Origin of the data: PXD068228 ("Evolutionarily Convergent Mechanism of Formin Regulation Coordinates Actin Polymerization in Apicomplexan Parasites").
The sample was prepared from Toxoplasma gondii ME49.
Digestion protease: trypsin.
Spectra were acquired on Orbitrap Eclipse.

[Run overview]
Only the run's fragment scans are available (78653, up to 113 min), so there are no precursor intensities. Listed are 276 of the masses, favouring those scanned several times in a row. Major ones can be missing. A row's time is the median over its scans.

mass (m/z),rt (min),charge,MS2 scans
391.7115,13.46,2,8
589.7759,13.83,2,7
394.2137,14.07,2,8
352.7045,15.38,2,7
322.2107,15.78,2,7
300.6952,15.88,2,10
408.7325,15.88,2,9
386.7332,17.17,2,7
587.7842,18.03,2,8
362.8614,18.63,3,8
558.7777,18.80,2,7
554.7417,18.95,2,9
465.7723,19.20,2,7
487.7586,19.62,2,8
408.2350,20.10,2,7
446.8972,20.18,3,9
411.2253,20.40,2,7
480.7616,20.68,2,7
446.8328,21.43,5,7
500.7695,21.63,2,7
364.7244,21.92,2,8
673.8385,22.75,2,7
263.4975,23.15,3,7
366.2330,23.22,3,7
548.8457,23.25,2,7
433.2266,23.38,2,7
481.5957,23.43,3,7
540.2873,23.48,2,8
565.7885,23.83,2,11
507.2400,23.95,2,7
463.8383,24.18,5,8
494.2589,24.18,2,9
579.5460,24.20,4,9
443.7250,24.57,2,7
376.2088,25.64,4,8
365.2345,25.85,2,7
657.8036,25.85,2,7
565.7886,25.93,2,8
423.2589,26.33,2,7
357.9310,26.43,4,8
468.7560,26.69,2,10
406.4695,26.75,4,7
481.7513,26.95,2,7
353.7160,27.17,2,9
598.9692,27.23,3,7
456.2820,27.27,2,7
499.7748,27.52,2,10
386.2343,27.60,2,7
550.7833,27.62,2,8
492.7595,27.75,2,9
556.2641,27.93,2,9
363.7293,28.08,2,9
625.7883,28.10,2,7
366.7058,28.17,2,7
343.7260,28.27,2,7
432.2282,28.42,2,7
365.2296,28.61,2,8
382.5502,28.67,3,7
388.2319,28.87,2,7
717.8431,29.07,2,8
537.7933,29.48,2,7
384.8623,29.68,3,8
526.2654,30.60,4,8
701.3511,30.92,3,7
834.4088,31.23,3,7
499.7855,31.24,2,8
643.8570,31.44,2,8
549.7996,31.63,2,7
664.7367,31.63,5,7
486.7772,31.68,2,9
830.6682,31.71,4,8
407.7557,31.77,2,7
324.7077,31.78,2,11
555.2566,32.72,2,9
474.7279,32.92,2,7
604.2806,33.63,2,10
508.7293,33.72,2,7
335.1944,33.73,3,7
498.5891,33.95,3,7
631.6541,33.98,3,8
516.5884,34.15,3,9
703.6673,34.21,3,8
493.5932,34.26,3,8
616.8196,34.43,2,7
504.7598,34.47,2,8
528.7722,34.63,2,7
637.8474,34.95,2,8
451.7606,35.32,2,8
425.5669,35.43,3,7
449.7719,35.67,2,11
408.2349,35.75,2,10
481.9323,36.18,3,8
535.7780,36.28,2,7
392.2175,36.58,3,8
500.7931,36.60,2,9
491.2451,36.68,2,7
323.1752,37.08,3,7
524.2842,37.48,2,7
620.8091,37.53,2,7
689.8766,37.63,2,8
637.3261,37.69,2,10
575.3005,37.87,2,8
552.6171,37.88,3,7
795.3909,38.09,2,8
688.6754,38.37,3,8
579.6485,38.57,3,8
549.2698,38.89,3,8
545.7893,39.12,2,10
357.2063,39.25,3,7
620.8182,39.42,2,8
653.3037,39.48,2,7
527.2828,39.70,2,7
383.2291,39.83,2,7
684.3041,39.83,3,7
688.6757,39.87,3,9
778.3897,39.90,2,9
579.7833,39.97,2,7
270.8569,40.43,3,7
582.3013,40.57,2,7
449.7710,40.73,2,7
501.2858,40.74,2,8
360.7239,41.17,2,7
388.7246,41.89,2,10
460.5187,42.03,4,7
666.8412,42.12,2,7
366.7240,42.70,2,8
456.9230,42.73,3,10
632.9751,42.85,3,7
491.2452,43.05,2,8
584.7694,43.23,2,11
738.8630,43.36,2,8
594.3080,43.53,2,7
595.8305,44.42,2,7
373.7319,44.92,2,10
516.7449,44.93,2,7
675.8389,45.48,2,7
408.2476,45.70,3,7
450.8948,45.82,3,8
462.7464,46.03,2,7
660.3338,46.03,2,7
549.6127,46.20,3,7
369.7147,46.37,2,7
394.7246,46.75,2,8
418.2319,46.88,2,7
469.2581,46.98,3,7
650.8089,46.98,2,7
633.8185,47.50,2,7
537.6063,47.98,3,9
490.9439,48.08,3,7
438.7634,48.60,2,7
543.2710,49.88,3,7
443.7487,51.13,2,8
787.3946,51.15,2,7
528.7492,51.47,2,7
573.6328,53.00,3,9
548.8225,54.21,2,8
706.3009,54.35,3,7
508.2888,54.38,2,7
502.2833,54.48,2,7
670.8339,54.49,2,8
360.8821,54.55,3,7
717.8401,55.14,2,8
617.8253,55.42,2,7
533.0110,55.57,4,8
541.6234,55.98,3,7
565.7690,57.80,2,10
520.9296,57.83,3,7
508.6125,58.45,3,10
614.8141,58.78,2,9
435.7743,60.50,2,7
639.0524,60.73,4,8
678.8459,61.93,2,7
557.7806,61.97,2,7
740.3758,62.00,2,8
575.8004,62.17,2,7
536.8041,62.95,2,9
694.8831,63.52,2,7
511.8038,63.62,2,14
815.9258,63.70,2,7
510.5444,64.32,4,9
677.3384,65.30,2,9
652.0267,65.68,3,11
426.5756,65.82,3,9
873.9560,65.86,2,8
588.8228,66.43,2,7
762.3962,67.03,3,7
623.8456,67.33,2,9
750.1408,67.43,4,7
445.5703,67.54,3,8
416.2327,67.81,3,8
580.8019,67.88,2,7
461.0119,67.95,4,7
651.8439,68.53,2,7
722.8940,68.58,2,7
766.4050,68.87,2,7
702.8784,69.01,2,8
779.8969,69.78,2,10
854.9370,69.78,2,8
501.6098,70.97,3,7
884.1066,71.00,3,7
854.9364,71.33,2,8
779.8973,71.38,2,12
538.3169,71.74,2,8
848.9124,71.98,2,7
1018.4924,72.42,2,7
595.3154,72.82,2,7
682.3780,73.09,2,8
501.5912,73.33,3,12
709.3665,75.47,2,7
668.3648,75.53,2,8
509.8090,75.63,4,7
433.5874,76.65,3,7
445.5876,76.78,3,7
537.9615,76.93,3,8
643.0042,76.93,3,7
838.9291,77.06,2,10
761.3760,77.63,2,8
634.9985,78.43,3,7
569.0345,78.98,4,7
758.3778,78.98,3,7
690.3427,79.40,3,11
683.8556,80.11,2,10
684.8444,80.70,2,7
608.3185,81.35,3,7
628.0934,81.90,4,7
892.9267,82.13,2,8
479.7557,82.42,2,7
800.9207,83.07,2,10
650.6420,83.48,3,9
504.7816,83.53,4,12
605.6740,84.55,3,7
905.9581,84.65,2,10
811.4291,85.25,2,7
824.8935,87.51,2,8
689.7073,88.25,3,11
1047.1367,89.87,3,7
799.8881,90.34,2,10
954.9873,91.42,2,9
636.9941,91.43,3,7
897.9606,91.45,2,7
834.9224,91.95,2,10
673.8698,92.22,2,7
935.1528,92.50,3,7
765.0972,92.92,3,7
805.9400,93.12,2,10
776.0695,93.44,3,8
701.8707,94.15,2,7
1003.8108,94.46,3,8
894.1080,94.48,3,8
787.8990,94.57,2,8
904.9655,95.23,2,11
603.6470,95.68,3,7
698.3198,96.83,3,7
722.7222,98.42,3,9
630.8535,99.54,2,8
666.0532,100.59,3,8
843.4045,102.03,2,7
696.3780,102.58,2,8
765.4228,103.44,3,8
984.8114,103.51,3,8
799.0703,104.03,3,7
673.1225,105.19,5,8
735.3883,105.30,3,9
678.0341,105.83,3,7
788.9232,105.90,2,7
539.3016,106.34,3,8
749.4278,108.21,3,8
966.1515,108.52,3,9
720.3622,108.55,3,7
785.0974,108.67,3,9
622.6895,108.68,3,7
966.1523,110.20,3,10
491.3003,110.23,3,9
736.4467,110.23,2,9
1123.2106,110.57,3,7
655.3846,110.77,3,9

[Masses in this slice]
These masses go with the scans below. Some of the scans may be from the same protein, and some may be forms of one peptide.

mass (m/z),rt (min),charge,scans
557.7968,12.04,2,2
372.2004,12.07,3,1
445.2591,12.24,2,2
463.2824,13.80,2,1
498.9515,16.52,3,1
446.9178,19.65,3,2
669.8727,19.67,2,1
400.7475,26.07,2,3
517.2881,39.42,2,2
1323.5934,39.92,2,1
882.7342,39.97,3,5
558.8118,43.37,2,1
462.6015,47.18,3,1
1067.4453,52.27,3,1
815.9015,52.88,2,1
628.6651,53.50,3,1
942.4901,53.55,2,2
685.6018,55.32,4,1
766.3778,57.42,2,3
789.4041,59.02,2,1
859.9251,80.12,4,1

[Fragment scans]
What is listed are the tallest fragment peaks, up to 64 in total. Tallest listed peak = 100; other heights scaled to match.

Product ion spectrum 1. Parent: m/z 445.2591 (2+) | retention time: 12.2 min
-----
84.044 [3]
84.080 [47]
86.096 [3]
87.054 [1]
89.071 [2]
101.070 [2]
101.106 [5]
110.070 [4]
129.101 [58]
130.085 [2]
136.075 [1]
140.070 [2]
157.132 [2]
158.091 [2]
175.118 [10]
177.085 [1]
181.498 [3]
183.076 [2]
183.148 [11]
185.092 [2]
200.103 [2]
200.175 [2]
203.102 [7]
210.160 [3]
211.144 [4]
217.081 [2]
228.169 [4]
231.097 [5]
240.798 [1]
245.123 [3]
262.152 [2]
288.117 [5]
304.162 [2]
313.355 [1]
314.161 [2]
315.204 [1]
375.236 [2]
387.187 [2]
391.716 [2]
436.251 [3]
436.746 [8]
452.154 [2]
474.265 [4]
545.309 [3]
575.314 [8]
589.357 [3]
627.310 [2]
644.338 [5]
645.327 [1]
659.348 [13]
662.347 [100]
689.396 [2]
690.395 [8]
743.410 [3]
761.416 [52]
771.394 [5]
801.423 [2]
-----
Likeliest peptide: KVSEAISR
Assignment confidence: high, 99%
Other contenders: none in contention
From: Uncharacterized protein (TGME49_225690, S8G5U5)
Ions assigned: 175.12 (y1); 262.15 (y2); 375.24 (y3); 575.31 (y5); 662.35 (y6); 761.42 (y7); 228.17 (b2); 315.20 (b3); 158.09 (y1-17); 245.12 (y2-17); 644.34 (y6-18); 645.33 (y6-17); 743.41 (y7-18); 210.16 (b2-18); 211.14 (b2-17); 101.11 (a1); 200.18 (a2); 436.25 (precursor-18^2); 436.75 (precursor-17^2); 217.08 (internal SE); 288.12 (internal SEA); 387.19 (internal VSEA); 84.04 (imm(E-18)); 84.08 (imm(K-17)); 86.10 (imm(L/I))

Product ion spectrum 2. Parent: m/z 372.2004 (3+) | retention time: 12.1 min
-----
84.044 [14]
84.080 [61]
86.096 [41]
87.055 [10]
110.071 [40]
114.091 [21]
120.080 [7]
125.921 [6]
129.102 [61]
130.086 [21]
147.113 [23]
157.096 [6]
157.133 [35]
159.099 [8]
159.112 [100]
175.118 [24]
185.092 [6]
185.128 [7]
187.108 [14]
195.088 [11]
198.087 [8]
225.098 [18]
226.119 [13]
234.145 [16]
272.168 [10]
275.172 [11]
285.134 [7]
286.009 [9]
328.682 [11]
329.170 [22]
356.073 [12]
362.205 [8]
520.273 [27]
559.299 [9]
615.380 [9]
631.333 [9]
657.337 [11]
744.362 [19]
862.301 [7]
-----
Likeliest peptide: SVAISHGTGASK
Assignment confidence: high, 99%
Other contenders: none in contention
From: Uncharacterized protein (TGME49_225690, S8G5U5)
Ions assigned: 147.11 (y1); 234.15 (y2); 362.21 (y4); 520.27 (y6); 657.34 (y7); 329.17 (y7^2); 744.36 (y8); 187.11 (b2); 129.10 (y1-18); 130.09 (y1-17); 159.11 (a2); 157.13 (internal AI-28); 185.13 (internal AI); 195.09 (internal HG); 225.10 (internal SH); 84.08 (imm(K-17)); 86.10 (imm(L/I)); 110.07 (imm(H))

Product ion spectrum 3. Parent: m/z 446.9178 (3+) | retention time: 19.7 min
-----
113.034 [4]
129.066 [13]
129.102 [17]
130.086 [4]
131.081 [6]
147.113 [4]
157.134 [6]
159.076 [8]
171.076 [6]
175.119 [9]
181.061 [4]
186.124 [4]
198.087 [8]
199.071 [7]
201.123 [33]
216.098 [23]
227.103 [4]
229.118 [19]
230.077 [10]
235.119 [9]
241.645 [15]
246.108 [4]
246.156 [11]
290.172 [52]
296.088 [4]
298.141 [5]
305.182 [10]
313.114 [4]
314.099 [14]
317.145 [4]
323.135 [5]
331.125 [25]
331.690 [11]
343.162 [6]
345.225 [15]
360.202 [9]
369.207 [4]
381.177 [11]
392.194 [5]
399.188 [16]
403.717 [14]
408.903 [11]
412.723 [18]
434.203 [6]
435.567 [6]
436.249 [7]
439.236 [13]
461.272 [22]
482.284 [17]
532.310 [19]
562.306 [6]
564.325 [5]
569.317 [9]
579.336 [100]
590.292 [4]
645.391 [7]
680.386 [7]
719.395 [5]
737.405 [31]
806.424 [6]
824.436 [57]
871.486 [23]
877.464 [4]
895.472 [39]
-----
Likeliest peptide: NPAGKPELAGVSAK
Assignment confidence: high, 99%
Other contenders: none in contention
From: Uncharacterized protein (TGME49_225690, S8G5U5)
Ions assigned: 147.11 (y1); 305.18 (y3); 461.27 (y5); 532.31 (y6); 645.39 (y7); 871.49 (y9); 436.25 (y9^2); 564.33 (y12^2); 408.90 (y13^3); 129.10 (y1-18); 130.09 (y1-17); 201.12 (y2-17); 323.14 (b4-17)
Likely co-fragmented peptide: TNDLASGTPHVAR, charge 3, m/z 446.90; its peaks: 175.12 (y1); 216.10 (b2); 246.16 (y2); 331.13 (b3); 345.23 (y3); 482.28 (y4); 579.34 (y5); 680.39 (y6); 737.41 (y7); 824.44 (y8); 895.47 (y9)

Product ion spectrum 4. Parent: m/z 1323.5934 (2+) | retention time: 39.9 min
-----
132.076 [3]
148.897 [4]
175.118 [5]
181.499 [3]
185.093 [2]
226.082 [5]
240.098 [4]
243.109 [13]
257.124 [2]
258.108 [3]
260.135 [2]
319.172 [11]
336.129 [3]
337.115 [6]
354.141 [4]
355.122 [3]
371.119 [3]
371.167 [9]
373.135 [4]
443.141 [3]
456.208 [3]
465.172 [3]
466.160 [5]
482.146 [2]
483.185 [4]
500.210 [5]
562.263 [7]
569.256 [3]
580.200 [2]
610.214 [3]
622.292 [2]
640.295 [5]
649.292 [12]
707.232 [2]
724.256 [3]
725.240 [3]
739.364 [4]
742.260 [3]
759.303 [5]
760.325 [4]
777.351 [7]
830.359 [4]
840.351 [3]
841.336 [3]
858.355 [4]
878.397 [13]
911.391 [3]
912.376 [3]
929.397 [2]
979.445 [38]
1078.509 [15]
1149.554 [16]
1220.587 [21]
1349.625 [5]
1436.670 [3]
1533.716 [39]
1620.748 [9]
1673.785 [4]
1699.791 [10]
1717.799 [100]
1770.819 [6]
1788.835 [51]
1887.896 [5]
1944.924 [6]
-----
Likeliest peptide: NQQEDSGVAPSPSEAAVTTQSGGEGSR
Assignment confidence: high, 99%
Other contenders: none in contention
From: Uncharacterized protein (TGME49_225690, S8G5U5)
Ions assigned: 175.12 (y1); 319.17 (y3); 562.26 (y6); 649.29 (y7); 777.35 (y8); 878.40 (y9); 979.45 (y10); 1078.51 (y11); 1149.55 (y12); 1220.59 (y13); 1349.63 (y14); 1436.67 (y15); 1533.72 (y16); 1620.75 (y17); 1717.80 (y18); 1788.84 (y19); 1887.90 (y20); 1944.92 (y21); 243.11 (b2); 371.17 (b3); 500.21 (b4); 858.36 (b8); 929.40 (b9); 760.33 (y8-17); 1699.79 (y18-18); 1770.82 (y19-18); 226.08 (b2-17); 354.14 (b3-17); 483.19 (b4-17); 742.26 (b7-17); 840.35 (b8-18); 841.34 (b8-17); 911.39 (b9-18); 912.38 (b9-17); 830.36 (a8); 185.09 (internal PS); 240.10 (internal QE-18); 257.12 (internal QQ); 258.11 (internal QE); 355.12 (internal QED-18); 373.14 (internal QED); 456.21 (internal PSEAA); 569.26 (internal PSPSEA)

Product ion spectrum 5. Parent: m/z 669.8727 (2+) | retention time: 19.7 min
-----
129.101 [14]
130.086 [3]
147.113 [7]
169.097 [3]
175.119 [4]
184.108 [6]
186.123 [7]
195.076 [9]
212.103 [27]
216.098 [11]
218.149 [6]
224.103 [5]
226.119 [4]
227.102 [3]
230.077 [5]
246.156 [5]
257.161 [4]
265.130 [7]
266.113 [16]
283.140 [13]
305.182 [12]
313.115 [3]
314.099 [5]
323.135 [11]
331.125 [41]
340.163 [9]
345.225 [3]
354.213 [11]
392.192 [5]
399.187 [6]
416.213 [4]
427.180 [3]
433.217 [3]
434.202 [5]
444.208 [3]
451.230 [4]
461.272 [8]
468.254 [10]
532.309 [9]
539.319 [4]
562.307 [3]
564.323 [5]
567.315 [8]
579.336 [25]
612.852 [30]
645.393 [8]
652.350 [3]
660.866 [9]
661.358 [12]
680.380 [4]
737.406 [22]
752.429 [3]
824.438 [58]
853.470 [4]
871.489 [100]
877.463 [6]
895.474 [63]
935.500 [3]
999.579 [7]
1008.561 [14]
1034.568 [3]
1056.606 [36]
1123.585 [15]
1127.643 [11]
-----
The same neutral mass as scan 3, in a different charge state and at about the same time. Recurring here: that scan's y1, y3, y5, y6, y7, y9 and y12^2.
Likeliest peptide: NPAGKPELAGVSAK
Assignment confidence: high, 99%
Other contenders: none in contention
From: Uncharacterized protein (TGME49_225690, S8G5U5)
Ions assigned: 147.11 (y1); 218.15 (y2); 305.18 (y3); 461.27 (y5); 532.31 (y6); 645.39 (y7); 871.49 (y9); 999.58 (y10); 1056.61 (y11); 1127.64 (y12); 564.32 (y12^2); 612.85 (y13^2); 212.10 (b2); 283.14 (b3); 340.16 (b4); 468.25 (b5); 935.50 (b10); 1034.57 (b11); 129.10 (y1-18); 130.09 (y1-17); 853.47 (y9-18); 195.08 (b2-17); 265.13 (b3-18); 266.11 (b3-17); 323.14 (b4-17); 451.23 (b5-17); 184.11 (a2); 660.87 (precursor-18^2); 661.36 (precursor-17^2); 169.10 (internal PA); 186.12 (internal GK); 226.12 (internal PAG); 227.10 (internal PE); 257.16 (internal AGK); 354.21 (internal PAGK); 567.32 (internal PELAGV)
Likely co-fragmented peptide: TNDLASGTPHVAR, charge 2, m/z 669.84; its peaks: 175.12 (y1); 216.10 (b2); 246.16 (y2); 331.13 (b3); 345.23 (y3); 444.21 (b4); 579.34 (y5); 680.38 (y6); 737.41 (y7); 824.44 (y8); 895.47 (y9); 1008.56 (y10); 1123.59 (y11)

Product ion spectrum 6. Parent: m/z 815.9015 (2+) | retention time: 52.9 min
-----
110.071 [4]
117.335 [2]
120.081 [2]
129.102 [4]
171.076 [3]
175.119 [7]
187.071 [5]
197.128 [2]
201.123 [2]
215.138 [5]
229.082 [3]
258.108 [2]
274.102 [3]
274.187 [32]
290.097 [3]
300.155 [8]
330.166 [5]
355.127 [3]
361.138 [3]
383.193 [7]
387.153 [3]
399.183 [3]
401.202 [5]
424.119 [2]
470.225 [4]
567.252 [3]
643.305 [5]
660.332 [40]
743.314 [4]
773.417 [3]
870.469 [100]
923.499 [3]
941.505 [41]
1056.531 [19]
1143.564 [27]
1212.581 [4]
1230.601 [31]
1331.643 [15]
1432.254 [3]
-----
Likeliest peptide: ADLTSSDAPLPSSDVR
Assignment confidence: high, 99%
Other contenders: none in contention
From: mRNA export factor GLE1 (TGME49_259172, S8F7B2)
Ions assigned: 175.12 (y1); 274.19 (y2); 660.33 (y6); 773.42 (y7); 870.47 (y8); 941.51 (y9); 1056.53 (y10); 1143.56 (y11); 1230.60 (y12); 1331.64 (y13); 187.07 (b2); 300.16 (b3); 401.20 (b4); 643.31 (y6-17); 923.50 (y9-18); 1212.58 (y12-18); 383.19 (b4-18); 470.23 (b5-18); 743.31 (b8-18); 197.13 (internal LT-18); 215.14 (internal LT); 274.10 (internal SDA); 290.10 (internal SSD); 330.17 (internal DLT); 361.14 (internal SSDA); 387.15 (internal PSSD)

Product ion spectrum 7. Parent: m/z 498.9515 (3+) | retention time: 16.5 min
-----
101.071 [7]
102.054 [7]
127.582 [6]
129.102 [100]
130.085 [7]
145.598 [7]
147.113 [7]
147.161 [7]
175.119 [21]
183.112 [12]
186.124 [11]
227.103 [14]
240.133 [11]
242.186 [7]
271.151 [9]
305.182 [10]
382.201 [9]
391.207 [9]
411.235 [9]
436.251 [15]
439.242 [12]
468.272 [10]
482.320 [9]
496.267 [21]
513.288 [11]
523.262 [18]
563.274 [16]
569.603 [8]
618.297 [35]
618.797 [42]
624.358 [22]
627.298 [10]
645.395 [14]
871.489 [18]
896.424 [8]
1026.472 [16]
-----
Relative to scan 3, this peptide measures about 156.10 Da heavier. Shared peaks include that scan's y1, y3, y7, y9 and y9^2.
Likeliest peptide: RNPAGKPELAGVSAK
Assignment confidence: high, 99%
Other contenders: none in contention
From: Uncharacterized protein (TGME49_225690, S8G5U5)
Ions assigned: 147.11 (y1); 305.18 (y3); 645.40 (y7); 871.49 (y9); 436.25 (y9^2); 271.15 (b2); 439.24 (b4); 496.27 (b5); 624.36 (b6); 129.10 (y1-18); 130.09 (y1-17); 102.05 (imm(E))

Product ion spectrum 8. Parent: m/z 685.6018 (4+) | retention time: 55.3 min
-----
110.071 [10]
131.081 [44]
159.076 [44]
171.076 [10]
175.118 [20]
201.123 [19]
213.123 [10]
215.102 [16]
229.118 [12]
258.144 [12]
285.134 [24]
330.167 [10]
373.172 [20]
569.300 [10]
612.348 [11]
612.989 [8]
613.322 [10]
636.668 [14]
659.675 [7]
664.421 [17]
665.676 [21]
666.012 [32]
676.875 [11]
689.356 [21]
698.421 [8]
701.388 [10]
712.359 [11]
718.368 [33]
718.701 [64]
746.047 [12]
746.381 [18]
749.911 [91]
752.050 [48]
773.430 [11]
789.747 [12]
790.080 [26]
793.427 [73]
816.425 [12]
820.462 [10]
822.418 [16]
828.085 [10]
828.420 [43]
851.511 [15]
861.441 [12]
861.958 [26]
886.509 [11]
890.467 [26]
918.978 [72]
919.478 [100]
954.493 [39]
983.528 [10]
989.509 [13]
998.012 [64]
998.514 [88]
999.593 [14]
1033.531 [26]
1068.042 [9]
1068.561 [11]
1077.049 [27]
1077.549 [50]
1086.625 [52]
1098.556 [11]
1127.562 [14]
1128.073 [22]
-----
Likeliest peptide: SAVDLTSASAGGHSPSGYSRPQQLPIR
Assignment confidence: high, 99%
Other contenders: none in contention
From: Uncharacterized protein (TGME49_225690, S8G5U5)
Ions assigned: 175.12 (y1); 851.51 (y7); 701.39 (y12^2); 749.91 (y13^2); 793.43 (y14^2); 861.96 (y15^2); 890.47 (y16^2); 918.98 (y17^2); 612.99 (y17^3); 954.49 (y18^2); 636.67 (y18^3); 998.01 (y19^2); 665.68 (y19^3); 1033.53 (y20^2); 689.36 (y20^3); 1077.05 (y21^2); 718.37 (y21^3); 1127.56 (y22^2); 752.05 (y22^3); 789.75 (y23^3); 828.09 (y24^3); 159.08 (b2); 258.14 (b3); 373.17 (b4); 989.51 (y19-17^2); 1068.04 (y21-18^2); 569.30 (b6-18); 131.08 (a2); 201.12 (internal DL-28); 215.10 (internal VD); 229.12 (internal DL); 330.17 (internal DLT); 110.07 (imm(H)); 613.32 (y17^3+i); 666.01 (y19^3+i); 718.70 (y21^3+i); 790.08 (y23^3+i); 919.48 (y17^2+i); 998.51 (y19^2+i); 1077.55 (y21^2+i); 1128.07 (y22^2+i)

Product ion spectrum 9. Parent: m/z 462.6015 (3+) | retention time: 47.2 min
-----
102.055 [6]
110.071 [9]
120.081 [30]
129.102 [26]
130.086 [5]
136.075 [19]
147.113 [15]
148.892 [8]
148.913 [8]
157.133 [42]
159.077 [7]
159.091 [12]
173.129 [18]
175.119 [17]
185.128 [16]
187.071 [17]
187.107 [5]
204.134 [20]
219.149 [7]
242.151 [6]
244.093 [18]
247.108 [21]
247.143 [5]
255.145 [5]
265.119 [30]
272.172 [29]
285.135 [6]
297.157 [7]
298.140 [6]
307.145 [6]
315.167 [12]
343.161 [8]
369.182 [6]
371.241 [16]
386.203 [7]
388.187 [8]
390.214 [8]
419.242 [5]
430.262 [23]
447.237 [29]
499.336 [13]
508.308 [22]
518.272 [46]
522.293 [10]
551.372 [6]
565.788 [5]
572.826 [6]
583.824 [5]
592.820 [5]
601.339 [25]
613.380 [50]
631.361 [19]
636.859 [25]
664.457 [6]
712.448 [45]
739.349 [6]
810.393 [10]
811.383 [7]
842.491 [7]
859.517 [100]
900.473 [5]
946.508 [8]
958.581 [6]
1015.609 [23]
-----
Likeliest peptide: LAGEGVFVNKVPR
Assignment confidence: high, 99%
Other contenders: none in contention
From: Uncharacterized protein (TGME49_225690, S8G5U5)
Ions assigned: 175.12 (y1); 272.17 (y2); 371.24 (y3); 499.34 (y4); 613.38 (y5); 712.45 (y6); 859.52 (y7); 430.26 (y7^2); 958.58 (y8); 1015.61 (y9); 508.31 (y9^2); 572.83 (y10^2); 601.34 (y11^2); 636.86 (y12^2); 185.13 (b2); 242.15 (b3); 255.15 (y2-17); 842.49 (y7-17); 592.82 (y11-17^2); 157.13 (a2); 159.08 (internal GE-28); 187.07 (internal GE); 219.15 (internal VF-28); 244.09 (internal GEG); 247.14 (internal VF); 343.16 (internal GEGV); 102.06 (imm(E)); 120.08 (imm(F))

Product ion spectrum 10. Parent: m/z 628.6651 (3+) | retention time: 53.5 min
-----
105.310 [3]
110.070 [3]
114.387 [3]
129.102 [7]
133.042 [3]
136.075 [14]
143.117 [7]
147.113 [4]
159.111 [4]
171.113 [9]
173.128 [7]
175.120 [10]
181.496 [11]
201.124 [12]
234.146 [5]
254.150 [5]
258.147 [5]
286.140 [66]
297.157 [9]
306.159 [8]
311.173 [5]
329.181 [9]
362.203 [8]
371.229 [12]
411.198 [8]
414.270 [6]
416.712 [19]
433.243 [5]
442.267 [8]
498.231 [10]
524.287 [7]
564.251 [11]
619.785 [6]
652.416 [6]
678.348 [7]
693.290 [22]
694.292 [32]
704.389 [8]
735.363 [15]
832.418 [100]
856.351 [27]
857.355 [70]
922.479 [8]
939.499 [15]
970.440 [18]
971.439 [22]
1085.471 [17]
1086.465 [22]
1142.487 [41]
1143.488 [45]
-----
Likeliest peptide: ISAGISPAQNLPGSSAAGASK
Assignment confidence: high, 99%
Other contenders: none in contention
From: Uncharacterized protein (TGME49_225690, S8G5U5)
Ions assigned: 147.11 (y1); 234.15 (y2); 362.20 (y4); 433.24 (y5); 678.35 (y8); 735.36 (y9); 832.42 (y10); 416.71 (y10^2); 201.12 (b2); 329.18 (b4); 442.27 (b5); 939.50 (b10); 129.10 (y1-18); 254.15 (b3-18); 311.17 (b4-18); 173.13 (a2); 414.27 (a5); 258.15 (internal GIS); 297.16 (internal PAQ); 411.20 (internal PAQN); 524.29 (internal PAQNL)

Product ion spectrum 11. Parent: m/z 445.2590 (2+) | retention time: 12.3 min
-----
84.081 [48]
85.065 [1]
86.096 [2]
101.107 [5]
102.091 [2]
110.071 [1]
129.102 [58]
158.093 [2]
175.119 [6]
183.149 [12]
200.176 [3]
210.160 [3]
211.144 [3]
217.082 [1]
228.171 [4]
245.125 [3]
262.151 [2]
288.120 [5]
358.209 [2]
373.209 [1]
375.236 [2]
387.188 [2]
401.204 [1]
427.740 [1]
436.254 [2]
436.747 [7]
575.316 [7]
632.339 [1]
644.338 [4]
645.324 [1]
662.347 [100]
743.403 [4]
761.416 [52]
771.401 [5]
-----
Same precursor as scan 1 and at about the same time. The peaks in common include that scan's b2, y1, y2, y3, y5, y6 and y7.
Likeliest peptide: KVSEAISR
Assignment confidence: high, 99%
Other contenders: none in contention
From: Uncharacterized protein (TGME49_225690, S8G5U5)
Ions assigned: 175.12 (y1); 262.15 (y2); 375.24 (y3); 575.32 (y5); 662.35 (y6); 761.42 (y7); 228.17 (b2); 158.09 (y1-17); 245.13 (y2-17); 644.34 (y6-18); 645.32 (y6-17); 743.40 (y7-18); 210.16 (b2-18); 211.14 (b2-17); 101.11 (a1); 200.18 (a2); 436.25 (precursor-18^2); 436.75 (precursor-17^2); 217.08 (internal SE); 288.12 (internal SEA); 387.19 (internal VSEA); 401.20 (internal SEAI); 84.08 (imm(K-17)); 86.10 (imm(L/I))

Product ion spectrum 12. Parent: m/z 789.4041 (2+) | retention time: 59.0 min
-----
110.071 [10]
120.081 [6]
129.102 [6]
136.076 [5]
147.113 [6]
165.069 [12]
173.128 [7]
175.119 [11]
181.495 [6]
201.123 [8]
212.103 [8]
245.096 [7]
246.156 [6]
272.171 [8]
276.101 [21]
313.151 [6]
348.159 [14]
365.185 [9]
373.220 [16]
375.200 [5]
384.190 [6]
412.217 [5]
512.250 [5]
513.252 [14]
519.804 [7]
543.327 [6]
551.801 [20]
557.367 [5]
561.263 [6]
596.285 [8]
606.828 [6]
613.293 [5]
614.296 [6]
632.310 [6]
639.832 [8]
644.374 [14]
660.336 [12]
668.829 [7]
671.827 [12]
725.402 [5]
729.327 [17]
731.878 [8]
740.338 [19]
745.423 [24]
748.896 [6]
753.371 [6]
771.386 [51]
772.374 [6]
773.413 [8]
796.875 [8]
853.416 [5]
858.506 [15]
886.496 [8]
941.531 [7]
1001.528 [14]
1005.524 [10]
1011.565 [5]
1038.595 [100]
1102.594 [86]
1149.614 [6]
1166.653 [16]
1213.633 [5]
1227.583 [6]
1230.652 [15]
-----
Likeliest peptide: SLM(ox)QPM(ox)LTTGITPR
Assignment confidence: high, 99%
Other contenders: none in contention
From: Uncharacterized protein (TGME49_225690, S8G5U5)
Ions assigned: 175.12 (y1); 272.17 (y2); 373.22 (y3); 543.33 (y5); 644.37 (y6); 745.42 (y7); 858.51 (y8); 1102.59 (y10); 551.80 (y10^2); 1230.65 (y11); 201.12 (b2); 348.16 (b3); 1038.60 (y10-64); 519.80 (y10-64^2); 1166.65 (y11-64); 1213.63 (y11-17); 606.83 (y11-18^2); 412.22 (b4-64); 173.13 (a2)

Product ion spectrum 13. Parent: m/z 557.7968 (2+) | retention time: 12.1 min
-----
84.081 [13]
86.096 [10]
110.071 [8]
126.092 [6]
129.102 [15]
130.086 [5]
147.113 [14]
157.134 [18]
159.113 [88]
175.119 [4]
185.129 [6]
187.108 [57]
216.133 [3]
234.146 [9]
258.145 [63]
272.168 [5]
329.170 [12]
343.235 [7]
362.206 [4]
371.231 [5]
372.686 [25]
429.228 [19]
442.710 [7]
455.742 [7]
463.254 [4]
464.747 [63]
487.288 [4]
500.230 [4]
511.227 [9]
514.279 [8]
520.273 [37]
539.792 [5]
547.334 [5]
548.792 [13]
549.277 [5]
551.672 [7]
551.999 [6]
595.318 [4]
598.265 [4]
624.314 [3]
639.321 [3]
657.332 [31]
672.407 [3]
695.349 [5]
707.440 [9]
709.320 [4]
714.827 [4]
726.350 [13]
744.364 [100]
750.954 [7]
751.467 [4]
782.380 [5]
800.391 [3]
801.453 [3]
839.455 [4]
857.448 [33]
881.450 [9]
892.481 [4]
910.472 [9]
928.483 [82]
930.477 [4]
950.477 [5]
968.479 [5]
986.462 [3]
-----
Same neutral mass as scan 2, at another charge and at about the same time. Recurring here: that scan's b2, y1, y2, y4, y6, y7, y7^2 and y8.
Likeliest peptide: SVAISHGTGASK
Assignment confidence: high, 99%
Other contenders: none in contention
From: Uncharacterized protein (TGME49_225690, S8G5U5)
Ions assigned: 147.11 (y1); 234.15 (y2); 362.21 (y4); 463.25 (y5); 520.27 (y6); 657.33 (y7); 329.17 (y7^2); 744.36 (y8); 372.69 (y8^2); 857.45 (y9); 429.23 (y9^2); 928.48 (y10); 464.75 (y10^2); 514.28 (y11^2); 187.11 (b2); 258.15 (b3); 371.23 (b4); 595.32 (b6); 881.45 (b10); 968.48 (b11); 129.10 (y1-18); 130.09 (y1-17); 216.13 (y2-18); 639.32 (y7-18); 726.35 (y8-18); 910.47 (y10-18); 455.74 (y10-18^2); 950.48 (b11-18); 159.11 (a2); 343.24 (a4); 548.79 (precursor-18^2); 157.13 (internal AI-28); 185.13 (internal AI); 84.08 (imm(K-17)); 86.10 (imm(L/I)); 110.07 (imm(H))

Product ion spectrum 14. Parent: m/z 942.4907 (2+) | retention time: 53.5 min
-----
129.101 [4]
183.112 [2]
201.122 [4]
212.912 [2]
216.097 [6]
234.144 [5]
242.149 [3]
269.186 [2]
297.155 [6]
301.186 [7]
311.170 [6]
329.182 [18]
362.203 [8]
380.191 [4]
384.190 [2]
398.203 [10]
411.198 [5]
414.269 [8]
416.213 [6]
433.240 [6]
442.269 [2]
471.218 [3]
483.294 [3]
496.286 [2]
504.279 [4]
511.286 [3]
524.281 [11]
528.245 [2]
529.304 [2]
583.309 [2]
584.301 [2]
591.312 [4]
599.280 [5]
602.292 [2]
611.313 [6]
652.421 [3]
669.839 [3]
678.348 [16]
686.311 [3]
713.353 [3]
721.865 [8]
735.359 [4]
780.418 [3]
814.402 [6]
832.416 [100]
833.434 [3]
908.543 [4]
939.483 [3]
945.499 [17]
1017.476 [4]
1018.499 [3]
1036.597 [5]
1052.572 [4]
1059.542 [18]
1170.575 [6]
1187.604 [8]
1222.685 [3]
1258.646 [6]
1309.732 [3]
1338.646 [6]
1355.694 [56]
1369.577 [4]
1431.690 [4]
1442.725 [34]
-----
Same neutral mass as scan 10, at another charge and at about the same time. The peaks in common include scan 10's b5, b10, y2, y4, y5, y8, y9 and y10.
Likeliest peptide: ISAGISPAQNLPGSSAAGASK
Assignment confidence: fairly high, 90%
Other contenders: none in contention
From: Uncharacterized protein (TGME49_225690, S8G5U5)
Ions assigned: 234.14 (y2); 362.20 (y4); 433.24 (y5); 504.28 (y6); 591.31 (y7); 678.35 (y8); 735.36 (y9); 832.42 (y10); 945.50 (y11); 1059.54 (y12); 1187.60 (y13); 1258.65 (y14); 1355.69 (y15); 1442.73 (y16); 721.87 (y16^2); 201.12 (b2); 329.18 (b4); 442.27 (b5); 529.30 (b6); 939.48 (b10); 1052.57 (b11); 129.10 (y1-18); 416.21 (y5-17); 814.40 (y10-18); 1170.58 (y13-17); 669.84 (y15-17^2); 713.35 (y16-17^2); 833.43 (y19-18^2); 183.11 (b2-18); 311.17 (b4-18); 511.29 (b6-18); 301.19 (a4); 414.27 (a5); 216.10 (internal SAG); 242.15 (internal AGI); 297.16 (internal PAQ); 384.19 (internal SPAQ); 411.20 (internal PAQN); 471.22 (internal PGSSAA); 524.28 (internal PAQNL)

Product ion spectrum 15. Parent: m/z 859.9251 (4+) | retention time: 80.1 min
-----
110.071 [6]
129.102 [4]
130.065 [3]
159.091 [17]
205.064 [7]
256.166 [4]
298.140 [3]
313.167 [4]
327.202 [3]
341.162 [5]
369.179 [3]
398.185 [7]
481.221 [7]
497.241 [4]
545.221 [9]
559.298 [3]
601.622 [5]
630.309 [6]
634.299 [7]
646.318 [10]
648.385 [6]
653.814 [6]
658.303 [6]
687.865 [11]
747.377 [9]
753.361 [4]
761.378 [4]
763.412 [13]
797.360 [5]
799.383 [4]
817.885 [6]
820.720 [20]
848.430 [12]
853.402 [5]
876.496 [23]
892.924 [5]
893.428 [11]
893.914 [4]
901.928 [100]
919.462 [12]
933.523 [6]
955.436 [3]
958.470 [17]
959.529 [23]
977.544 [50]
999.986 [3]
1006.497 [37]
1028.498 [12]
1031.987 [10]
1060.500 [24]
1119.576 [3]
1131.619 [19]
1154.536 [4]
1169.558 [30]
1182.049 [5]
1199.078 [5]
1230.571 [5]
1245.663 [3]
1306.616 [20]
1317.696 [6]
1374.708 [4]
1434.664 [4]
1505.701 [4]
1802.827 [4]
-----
Likeliest peptide: GVVALAHDITPGWGM(ox)LPAEAQHYSATTSQQQR
Assignment confidence: high, 99%
Other contenders: none in contention
From: Uncharacterized protein (TGME49_225690, S8G5U5)
Ions assigned: 559.30 (y4); 747.38 (y6); 848.43 (y7); 919.46 (y8); 1006.50 (y9); 1169.56 (y10); 1306.62 (y11); 653.81 (y11^2); 1434.66 (y12); 1505.70 (y13); 753.36 (y13^2); 817.89 (y14^2); 853.40 (y15^2); 901.93 (y16^2); 601.62 (y16^3); 958.47 (y17^2); 1031.99 (y18^2); 1060.50 (y19^2); 1182.05 (y21^2); 1230.57 (y22^2); 820.72 (y22^3); 256.17 (b3); 327.20 (b4); 648.39 (b7); 763.41 (b8); 876.50 (b9); 977.54 (b10); 1131.62 (b12); 1317.70 (b13); 1374.71 (b14); 687.87 (b14^2); 761.38 (b15^2); 892.92 (y16-18^2); 999.99 (y18-64^2); 1028.50 (y19-64^2); 959.53 (b10-18); 129.10 (a2); 205.06 (internal GM(ox)); 298.14 (internal PAE); 341.16 (internal PGW); 369.18 (internal PAEA); 398.19 (internal PGWG); 497.24 (internal PAEAQ); 545.22 (internal PGWGM(ox)); 634.30 (internal PAEAQH); 658.30 (internal PGWGM(ox)L); 110.07 (imm(H)); 159.09 (imm(W))

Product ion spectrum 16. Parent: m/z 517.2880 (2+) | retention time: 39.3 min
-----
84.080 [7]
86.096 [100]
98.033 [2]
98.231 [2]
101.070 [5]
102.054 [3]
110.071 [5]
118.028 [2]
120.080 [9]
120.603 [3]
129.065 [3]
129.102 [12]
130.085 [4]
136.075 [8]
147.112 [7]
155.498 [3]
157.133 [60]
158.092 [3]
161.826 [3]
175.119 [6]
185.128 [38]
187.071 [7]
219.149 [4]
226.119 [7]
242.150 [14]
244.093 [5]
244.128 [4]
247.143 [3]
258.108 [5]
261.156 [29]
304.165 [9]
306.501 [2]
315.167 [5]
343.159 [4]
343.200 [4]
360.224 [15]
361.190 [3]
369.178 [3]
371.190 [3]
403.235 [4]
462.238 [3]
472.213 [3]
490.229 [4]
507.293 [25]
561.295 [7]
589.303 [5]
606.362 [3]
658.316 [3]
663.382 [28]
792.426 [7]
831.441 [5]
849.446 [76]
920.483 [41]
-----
Relative to scan 9, the neutral mass is about 352.22 Da lighter. Recurring here: that scan's b2 and b3. Shifted by that mass: scan 9's y4 to 147.11 (y1 here), y5 to 261.16 (y2 here), y6 to 360.22 (y3 here), y7 to 507.29 (y4 here), y8 to 606.36 (y5 here).
Likeliest peptide: LAGEGVFVNK
Assignment confidence: high, 99%
Other contenders: none in contention
From: Uncharacterized protein (TGME49_225690, S8G5U5)
Ions assigned: 147.11 (y1); 261.16 (y2); 360.22 (y3); 507.29 (y4); 606.36 (y5); 663.38 (y6); 792.43 (y7); 849.45 (y8); 920.48 (y9); 185.13 (b2); 242.15 (b3); 371.19 (b4); 129.10 (y1-18); 130.09 (y1-17); 244.13 (y2-17); 343.20 (y3-17); 831.44 (y8-18); 157.13 (a2); 101.07 (internal AG-28); 129.07 (internal AG); 187.07 (internal GE); 219.15 (internal VF-28); 244.09 (internal GEG); 247.14 (internal VF); 258.11 (internal AGE); 304.17 (internal GVF); 343.16 (internal GEGV); 361.19 (internal FVN); 403.24 (internal GVFV); 84.08 (imm(K-17)); 86.10 (imm(L/I)); 102.05 (imm(E)); 120.08 (imm(F))

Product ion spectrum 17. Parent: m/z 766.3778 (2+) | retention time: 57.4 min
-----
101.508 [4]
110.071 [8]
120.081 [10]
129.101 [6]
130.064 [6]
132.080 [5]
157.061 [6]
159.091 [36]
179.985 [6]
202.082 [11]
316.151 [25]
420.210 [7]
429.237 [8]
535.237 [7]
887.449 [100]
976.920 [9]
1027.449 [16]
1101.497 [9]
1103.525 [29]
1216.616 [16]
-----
Likeliest peptide: SDILSEPGVVDSEGK
Assignment confidence: fairly high, 90%
Other contenders: none in contention
From: Uncharacterized protein (TGME49_225690, S8G5U5)
Ions assigned: 420.21 (y4); 535.24 (y5); 887.45 (y9); 1103.53 (y11); 1216.62 (y12); 316.15 (b3); 429.24 (b4); 129.10 (y1-18)

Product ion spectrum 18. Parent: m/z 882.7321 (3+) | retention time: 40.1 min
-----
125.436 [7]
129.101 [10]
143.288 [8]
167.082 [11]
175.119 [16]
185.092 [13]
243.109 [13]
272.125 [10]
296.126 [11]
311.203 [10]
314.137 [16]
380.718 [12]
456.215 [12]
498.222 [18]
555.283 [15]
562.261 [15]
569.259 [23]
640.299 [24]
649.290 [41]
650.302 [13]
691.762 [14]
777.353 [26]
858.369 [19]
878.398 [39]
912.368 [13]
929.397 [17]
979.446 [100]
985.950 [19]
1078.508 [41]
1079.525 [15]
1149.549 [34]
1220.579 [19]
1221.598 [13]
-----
Same neutral mass as scan 4, in a different charge state and at about the same time. Shared peaks include that scan's y6, y7, y8, y9, y10, y11, y12 and y13.
Likeliest peptide: NQQEDSGVAPSPSEAAVTTQSGGEGSR
Assignment confidence: fairly high, 90%
Other contenders: none in contention
From: Uncharacterized protein (TGME49_225690, S8G5U5)
Ions assigned: 175.12 (y1); 562.26 (y6); 649.29 (y7); 777.35 (y8); 878.40 (y9); 979.45 (y10); 1078.51 (y11); 1149.55 (y12); 1220.58 (y13); 243.11 (b2); 929.40 (b9); 912.37 (b9-17); 167.08 (internal PS-18); 185.09 (internal PS); 272.13 (internal SPS); 296.13 (internal PSE-18); 314.14 (internal PSE); 498.22 (internal PSPSE); 569.26 (internal PSPSEA)

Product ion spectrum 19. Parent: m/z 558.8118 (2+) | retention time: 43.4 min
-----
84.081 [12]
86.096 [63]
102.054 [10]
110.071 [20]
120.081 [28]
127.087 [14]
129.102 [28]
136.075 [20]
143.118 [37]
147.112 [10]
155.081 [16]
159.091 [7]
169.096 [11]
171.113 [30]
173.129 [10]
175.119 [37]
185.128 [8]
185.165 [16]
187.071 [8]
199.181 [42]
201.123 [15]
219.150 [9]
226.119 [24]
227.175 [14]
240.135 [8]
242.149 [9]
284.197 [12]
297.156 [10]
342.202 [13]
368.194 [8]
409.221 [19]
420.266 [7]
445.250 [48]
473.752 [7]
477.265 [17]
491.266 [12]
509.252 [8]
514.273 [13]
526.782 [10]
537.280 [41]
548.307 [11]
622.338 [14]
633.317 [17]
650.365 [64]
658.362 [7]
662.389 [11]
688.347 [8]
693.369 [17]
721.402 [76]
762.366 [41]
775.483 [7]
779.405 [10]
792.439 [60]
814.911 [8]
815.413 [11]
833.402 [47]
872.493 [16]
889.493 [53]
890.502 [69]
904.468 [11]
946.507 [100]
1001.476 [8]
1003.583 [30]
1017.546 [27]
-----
Likeliest peptide: VAGPAALQAYR
Assignment confidence: high, 99%
Other contenders: none in contention
From: mRNA export factor GLE1 (TGME49_259172, S8F7B2)
Ions assigned: 175.12 (y1); 409.22 (y3); 537.28 (y4); 650.37 (y5); 721.40 (y6); 792.44 (y7); 889.49 (y8); 445.25 (y8^2); 946.51 (y9); 1017.55 (y10); 171.11 (b2); 143.12 (a2); 127.09 (internal GP-28); 155.08 (internal GP); 169.10 (internal PA); 185.13 (internal AL); 226.12 (internal AGP); 240.14 (internal PAA); 242.15 (internal LQ); 297.16 (internal AGPA); 86.10 (imm(L/I)); 136.08 (imm(Y))

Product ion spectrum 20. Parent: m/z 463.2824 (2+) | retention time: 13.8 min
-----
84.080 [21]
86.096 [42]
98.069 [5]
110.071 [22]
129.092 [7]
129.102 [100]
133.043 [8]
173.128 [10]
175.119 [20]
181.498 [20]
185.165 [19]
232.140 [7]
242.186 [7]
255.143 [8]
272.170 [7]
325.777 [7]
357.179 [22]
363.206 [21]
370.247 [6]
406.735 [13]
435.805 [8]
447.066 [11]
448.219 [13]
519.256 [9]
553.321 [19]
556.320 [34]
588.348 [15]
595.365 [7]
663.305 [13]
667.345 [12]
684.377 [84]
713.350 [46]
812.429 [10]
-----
Likeliest peptide: LKQGNLPR
Assignment confidence: high, 99%
Other contenders: none in contention
From: Uncharacterized protein (TGME49_225690, S8G5U5)
Ions assigned: 175.12 (y1); 272.17 (y2); 556.32 (y5); 684.38 (y6); 242.19 (b2); 370.25 (b3); 255.14 (y2-17); 667.35 (y6-17); 84.08 (imm(K-17)); 86.10 (imm(L/I))

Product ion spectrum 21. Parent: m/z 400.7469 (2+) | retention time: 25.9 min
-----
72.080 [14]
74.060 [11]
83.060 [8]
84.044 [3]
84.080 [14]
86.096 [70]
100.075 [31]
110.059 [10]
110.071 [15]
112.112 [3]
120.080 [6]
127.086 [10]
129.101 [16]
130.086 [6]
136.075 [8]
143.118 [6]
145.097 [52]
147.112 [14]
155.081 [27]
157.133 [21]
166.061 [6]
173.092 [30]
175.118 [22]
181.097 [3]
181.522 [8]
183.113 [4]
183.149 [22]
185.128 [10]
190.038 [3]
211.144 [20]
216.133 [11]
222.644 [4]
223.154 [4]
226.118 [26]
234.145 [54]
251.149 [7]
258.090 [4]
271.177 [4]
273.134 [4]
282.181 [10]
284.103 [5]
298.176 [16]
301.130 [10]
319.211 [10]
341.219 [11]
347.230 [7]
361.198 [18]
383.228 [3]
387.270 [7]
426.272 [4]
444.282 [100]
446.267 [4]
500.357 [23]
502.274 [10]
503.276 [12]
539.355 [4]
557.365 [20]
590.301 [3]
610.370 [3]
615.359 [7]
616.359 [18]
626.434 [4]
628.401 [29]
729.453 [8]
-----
Likeliest peptide: ATALPISK
Assignment confidence: high, 99%
Other contenders: none in contention
From: Uncharacterized protein (TGME49_225690, S8G5U5)
Ions assigned: 147.11 (y1); 234.15 (y2); 347.23 (y3); 444.28 (y4); 222.64 (y4^2); 557.37 (y5); 628.40 (y6); 729.45 (y7); 173.09 (b2); 129.10 (y1-18); 130.09 (y1-17); 426.27 (y4-18); 539.36 (y5-18); 155.08 (b2-18); 226.12 (b3-18); 145.10 (a2); 216.13 (a3); 157.13 (internal AL-28); 183.15 (internal LP-28); 185.13 (internal AL); 211.14 (internal LP); 282.18 (internal ALP); 298.18 (internal PIS); 383.23 (internal TALP); 74.06 (imm(T)); 84.08 (imm(K-17)); 86.10 (imm(L/I))

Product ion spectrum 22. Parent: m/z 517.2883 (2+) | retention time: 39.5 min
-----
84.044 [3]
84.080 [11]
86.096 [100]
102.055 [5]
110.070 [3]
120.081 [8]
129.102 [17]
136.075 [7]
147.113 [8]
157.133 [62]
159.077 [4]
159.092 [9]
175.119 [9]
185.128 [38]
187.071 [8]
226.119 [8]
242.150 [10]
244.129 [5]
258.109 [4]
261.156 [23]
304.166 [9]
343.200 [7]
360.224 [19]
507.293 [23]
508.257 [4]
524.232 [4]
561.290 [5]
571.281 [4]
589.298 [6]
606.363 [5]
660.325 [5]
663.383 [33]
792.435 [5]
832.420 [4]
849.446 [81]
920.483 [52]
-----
The same precursor as scan 16 and at about the same time. Recurring here: scan 16's y1, y2, y3, y4, y5, y6, y8 and y9.
Likeliest peptide: LAGEGVFVNK
Assignment confidence: high, 99%
Other contenders: none in contention
From: Uncharacterized protein (TGME49_225690, S8G5U5)
Ions assigned: 147.11 (y1); 261.16 (y2); 360.22 (y3); 507.29 (y4); 606.36 (y5); 663.38 (y6); 849.45 (y8); 920.48 (y9); 185.13 (b2); 242.15 (b3); 129.10 (y1-18); 244.13 (y2-17); 343.20 (y3-17); 832.42 (y8-17); 157.13 (a2); 159.08 (internal GE-28); 187.07 (internal GE); 258.11 (internal AGE); 304.17 (internal GVF); 84.04 (imm(E-18)); 84.08 (imm(K-17)); 86.10 (imm(L/I)); 102.06 (imm(E)); 120.08 (imm(F))

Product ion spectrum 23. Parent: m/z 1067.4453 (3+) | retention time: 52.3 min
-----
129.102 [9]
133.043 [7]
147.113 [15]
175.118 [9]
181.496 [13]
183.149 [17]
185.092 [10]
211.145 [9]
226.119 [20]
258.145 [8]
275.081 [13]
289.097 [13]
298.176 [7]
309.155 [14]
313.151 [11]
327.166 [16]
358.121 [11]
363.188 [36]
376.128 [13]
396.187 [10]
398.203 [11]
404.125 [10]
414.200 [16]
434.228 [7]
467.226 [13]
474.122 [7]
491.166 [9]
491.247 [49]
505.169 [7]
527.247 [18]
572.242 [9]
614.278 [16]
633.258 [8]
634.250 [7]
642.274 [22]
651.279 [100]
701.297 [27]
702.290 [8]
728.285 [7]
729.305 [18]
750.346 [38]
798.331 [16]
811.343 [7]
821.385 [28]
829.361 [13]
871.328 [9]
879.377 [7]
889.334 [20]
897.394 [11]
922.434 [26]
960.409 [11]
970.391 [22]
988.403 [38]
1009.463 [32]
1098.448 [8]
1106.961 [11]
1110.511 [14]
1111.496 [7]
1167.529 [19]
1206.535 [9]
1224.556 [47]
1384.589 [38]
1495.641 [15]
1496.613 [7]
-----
Likeliest peptide: SPQTAEDC(cam)VPLSC(cam)NEQC(cam)GGTSTAVC(cam)GASEK
Assignment confidence: high, 99%
Other contenders: none in contention
From: Uncharacterized protein (TGME49_225690, S8G5U5)
Ions assigned: 147.11 (y1); 363.19 (y3); 434.23 (y4); 491.25 (y5); 651.28 (y6); 750.35 (y7); 821.39 (y8); 922.43 (y9); 1009.46 (y10); 1110.51 (y11); 1167.53 (y12); 1224.56 (y13); 1384.59 (y14); 1106.96 (y21^2); 185.09 (b2); 313.15 (b3); 414.20 (b4); 614.28 (b6); 729.31 (b7); 889.33 (b8); 988.40 (b9); 129.10 (y1-18); 258.15 (y2-18); 633.26 (y6-18); 634.25 (y6-17); 1206.54 (y13-18); 1098.45 (y21-17^2); 396.19 (b4-18); 467.23 (b5-18); 871.33 (b8-18); 970.39 (b9-18); 960.41 (a9); 183.15 (internal PL-28); 211.15 (internal PL); 226.12 (internal PQ); 275.08 (internal C(cam)N); 289.10 (internal QC(cam)); 298.18 (internal PLS); 309.16 (internal PQT-18); 327.17 (internal PQT); 376.13 (internal C(cam)GGT); 398.20 (internal PQTA); 404.13 (internal C(cam)NE); 527.25 (internal PQTAE); 642.27 (internal PQTAED); 701.30 (internal PLSC(cam)NE); 133.04 (imm(C(cam)))

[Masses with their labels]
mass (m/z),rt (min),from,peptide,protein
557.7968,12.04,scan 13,SVAISHGTGASK,Uncharacterized protein (S8G5U5)
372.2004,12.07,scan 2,SVAISHGTGASK,Uncharacterized protein (S8G5U5)
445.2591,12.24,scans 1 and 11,KVSEAISR,Uncharacterized protein (S8G5U5)
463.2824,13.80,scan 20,LKQGNLPR,Uncharacterized protein (S8G5U5)
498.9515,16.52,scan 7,RNPAGKPELAGVSAK,Uncharacterized protein (S8G5U5)
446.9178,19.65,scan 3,NPAGKPELAGVSAK,Uncharacterized protein (S8G5U5)
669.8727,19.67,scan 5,NPAGKPELAGVSAK,Uncharacterized protein (S8G5U5)
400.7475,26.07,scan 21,ATALPISK,Uncharacterized protein (S8G5U5)
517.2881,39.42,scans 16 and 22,LAGEGVFVNK,Uncharacterized protein (S8G5U5)
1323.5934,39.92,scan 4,NQQEDSGVAPSPSEAAVTTQSGGEGSR,Uncharacterized protein (S8G5U5)
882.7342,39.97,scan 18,NQQEDSGVAPSPSEAAVTTQSGGEGSR,Uncharacterized protein (S8G5U5)
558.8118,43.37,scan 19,VAGPAALQAYR,mRNA export factor GLE1 (S8F7B2)
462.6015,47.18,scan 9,LAGEGVFVNKVPR,Uncharacterized protein (S8G5U5)
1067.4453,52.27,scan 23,SPQTAEDC(cam)VPLSC(cam)NEQC(cam)GGTSTAVC(cam)GASEK,Uncharacterized protein (S8G5U5)
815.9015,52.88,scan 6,ADLTSSDAPLPSSDVR,mRNA export factor GLE1 (S8F7B2)
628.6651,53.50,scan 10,ISAGISPAQNLPGSSAAGASK,Uncharacterized protein (S8G5U5)
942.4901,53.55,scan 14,ISAGISPAQNLPGSSAAGASK,Uncharacterized protein (S8G5U5)
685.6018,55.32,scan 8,SAVDLTSASAGGHSPSGYSRPQQLPIR,Uncharacterized protein (S8G5U5)
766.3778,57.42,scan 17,SDILSEPGVVDSEGK,Uncharacterized protein (S8G5U5)
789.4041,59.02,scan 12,SLM(ox)QPM(ox)LTTGITPR,Uncharacterized protein (S8G5U5)
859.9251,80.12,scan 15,GVVALAHDITPGWGM(ox)LPAEAQHYSATTSQQQR,Uncharacterized protein (S8G5U5)

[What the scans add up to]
- Scans 1, 2, 3, 4, 5, 7, 8, 9, 10, 11, 12, 13, 14, 15, 16, 17, 18, 20, 21, 22 and 23: 15 peptides of Uncharacterized protein (TGME49_225690, S8G5U5). These scans cover residues 129-155, 271-285, 312-391, 410-422, 467-480, 487-494, 507-529, 558-599 and 766-773 of its 1816 residues.
- Scans 6 and 19: 2 peptides of mRNA export factor GLE1 (TGME49_259172, S8F7B2). These scans cover residues 35-50 and 704-714 of its 784 residues.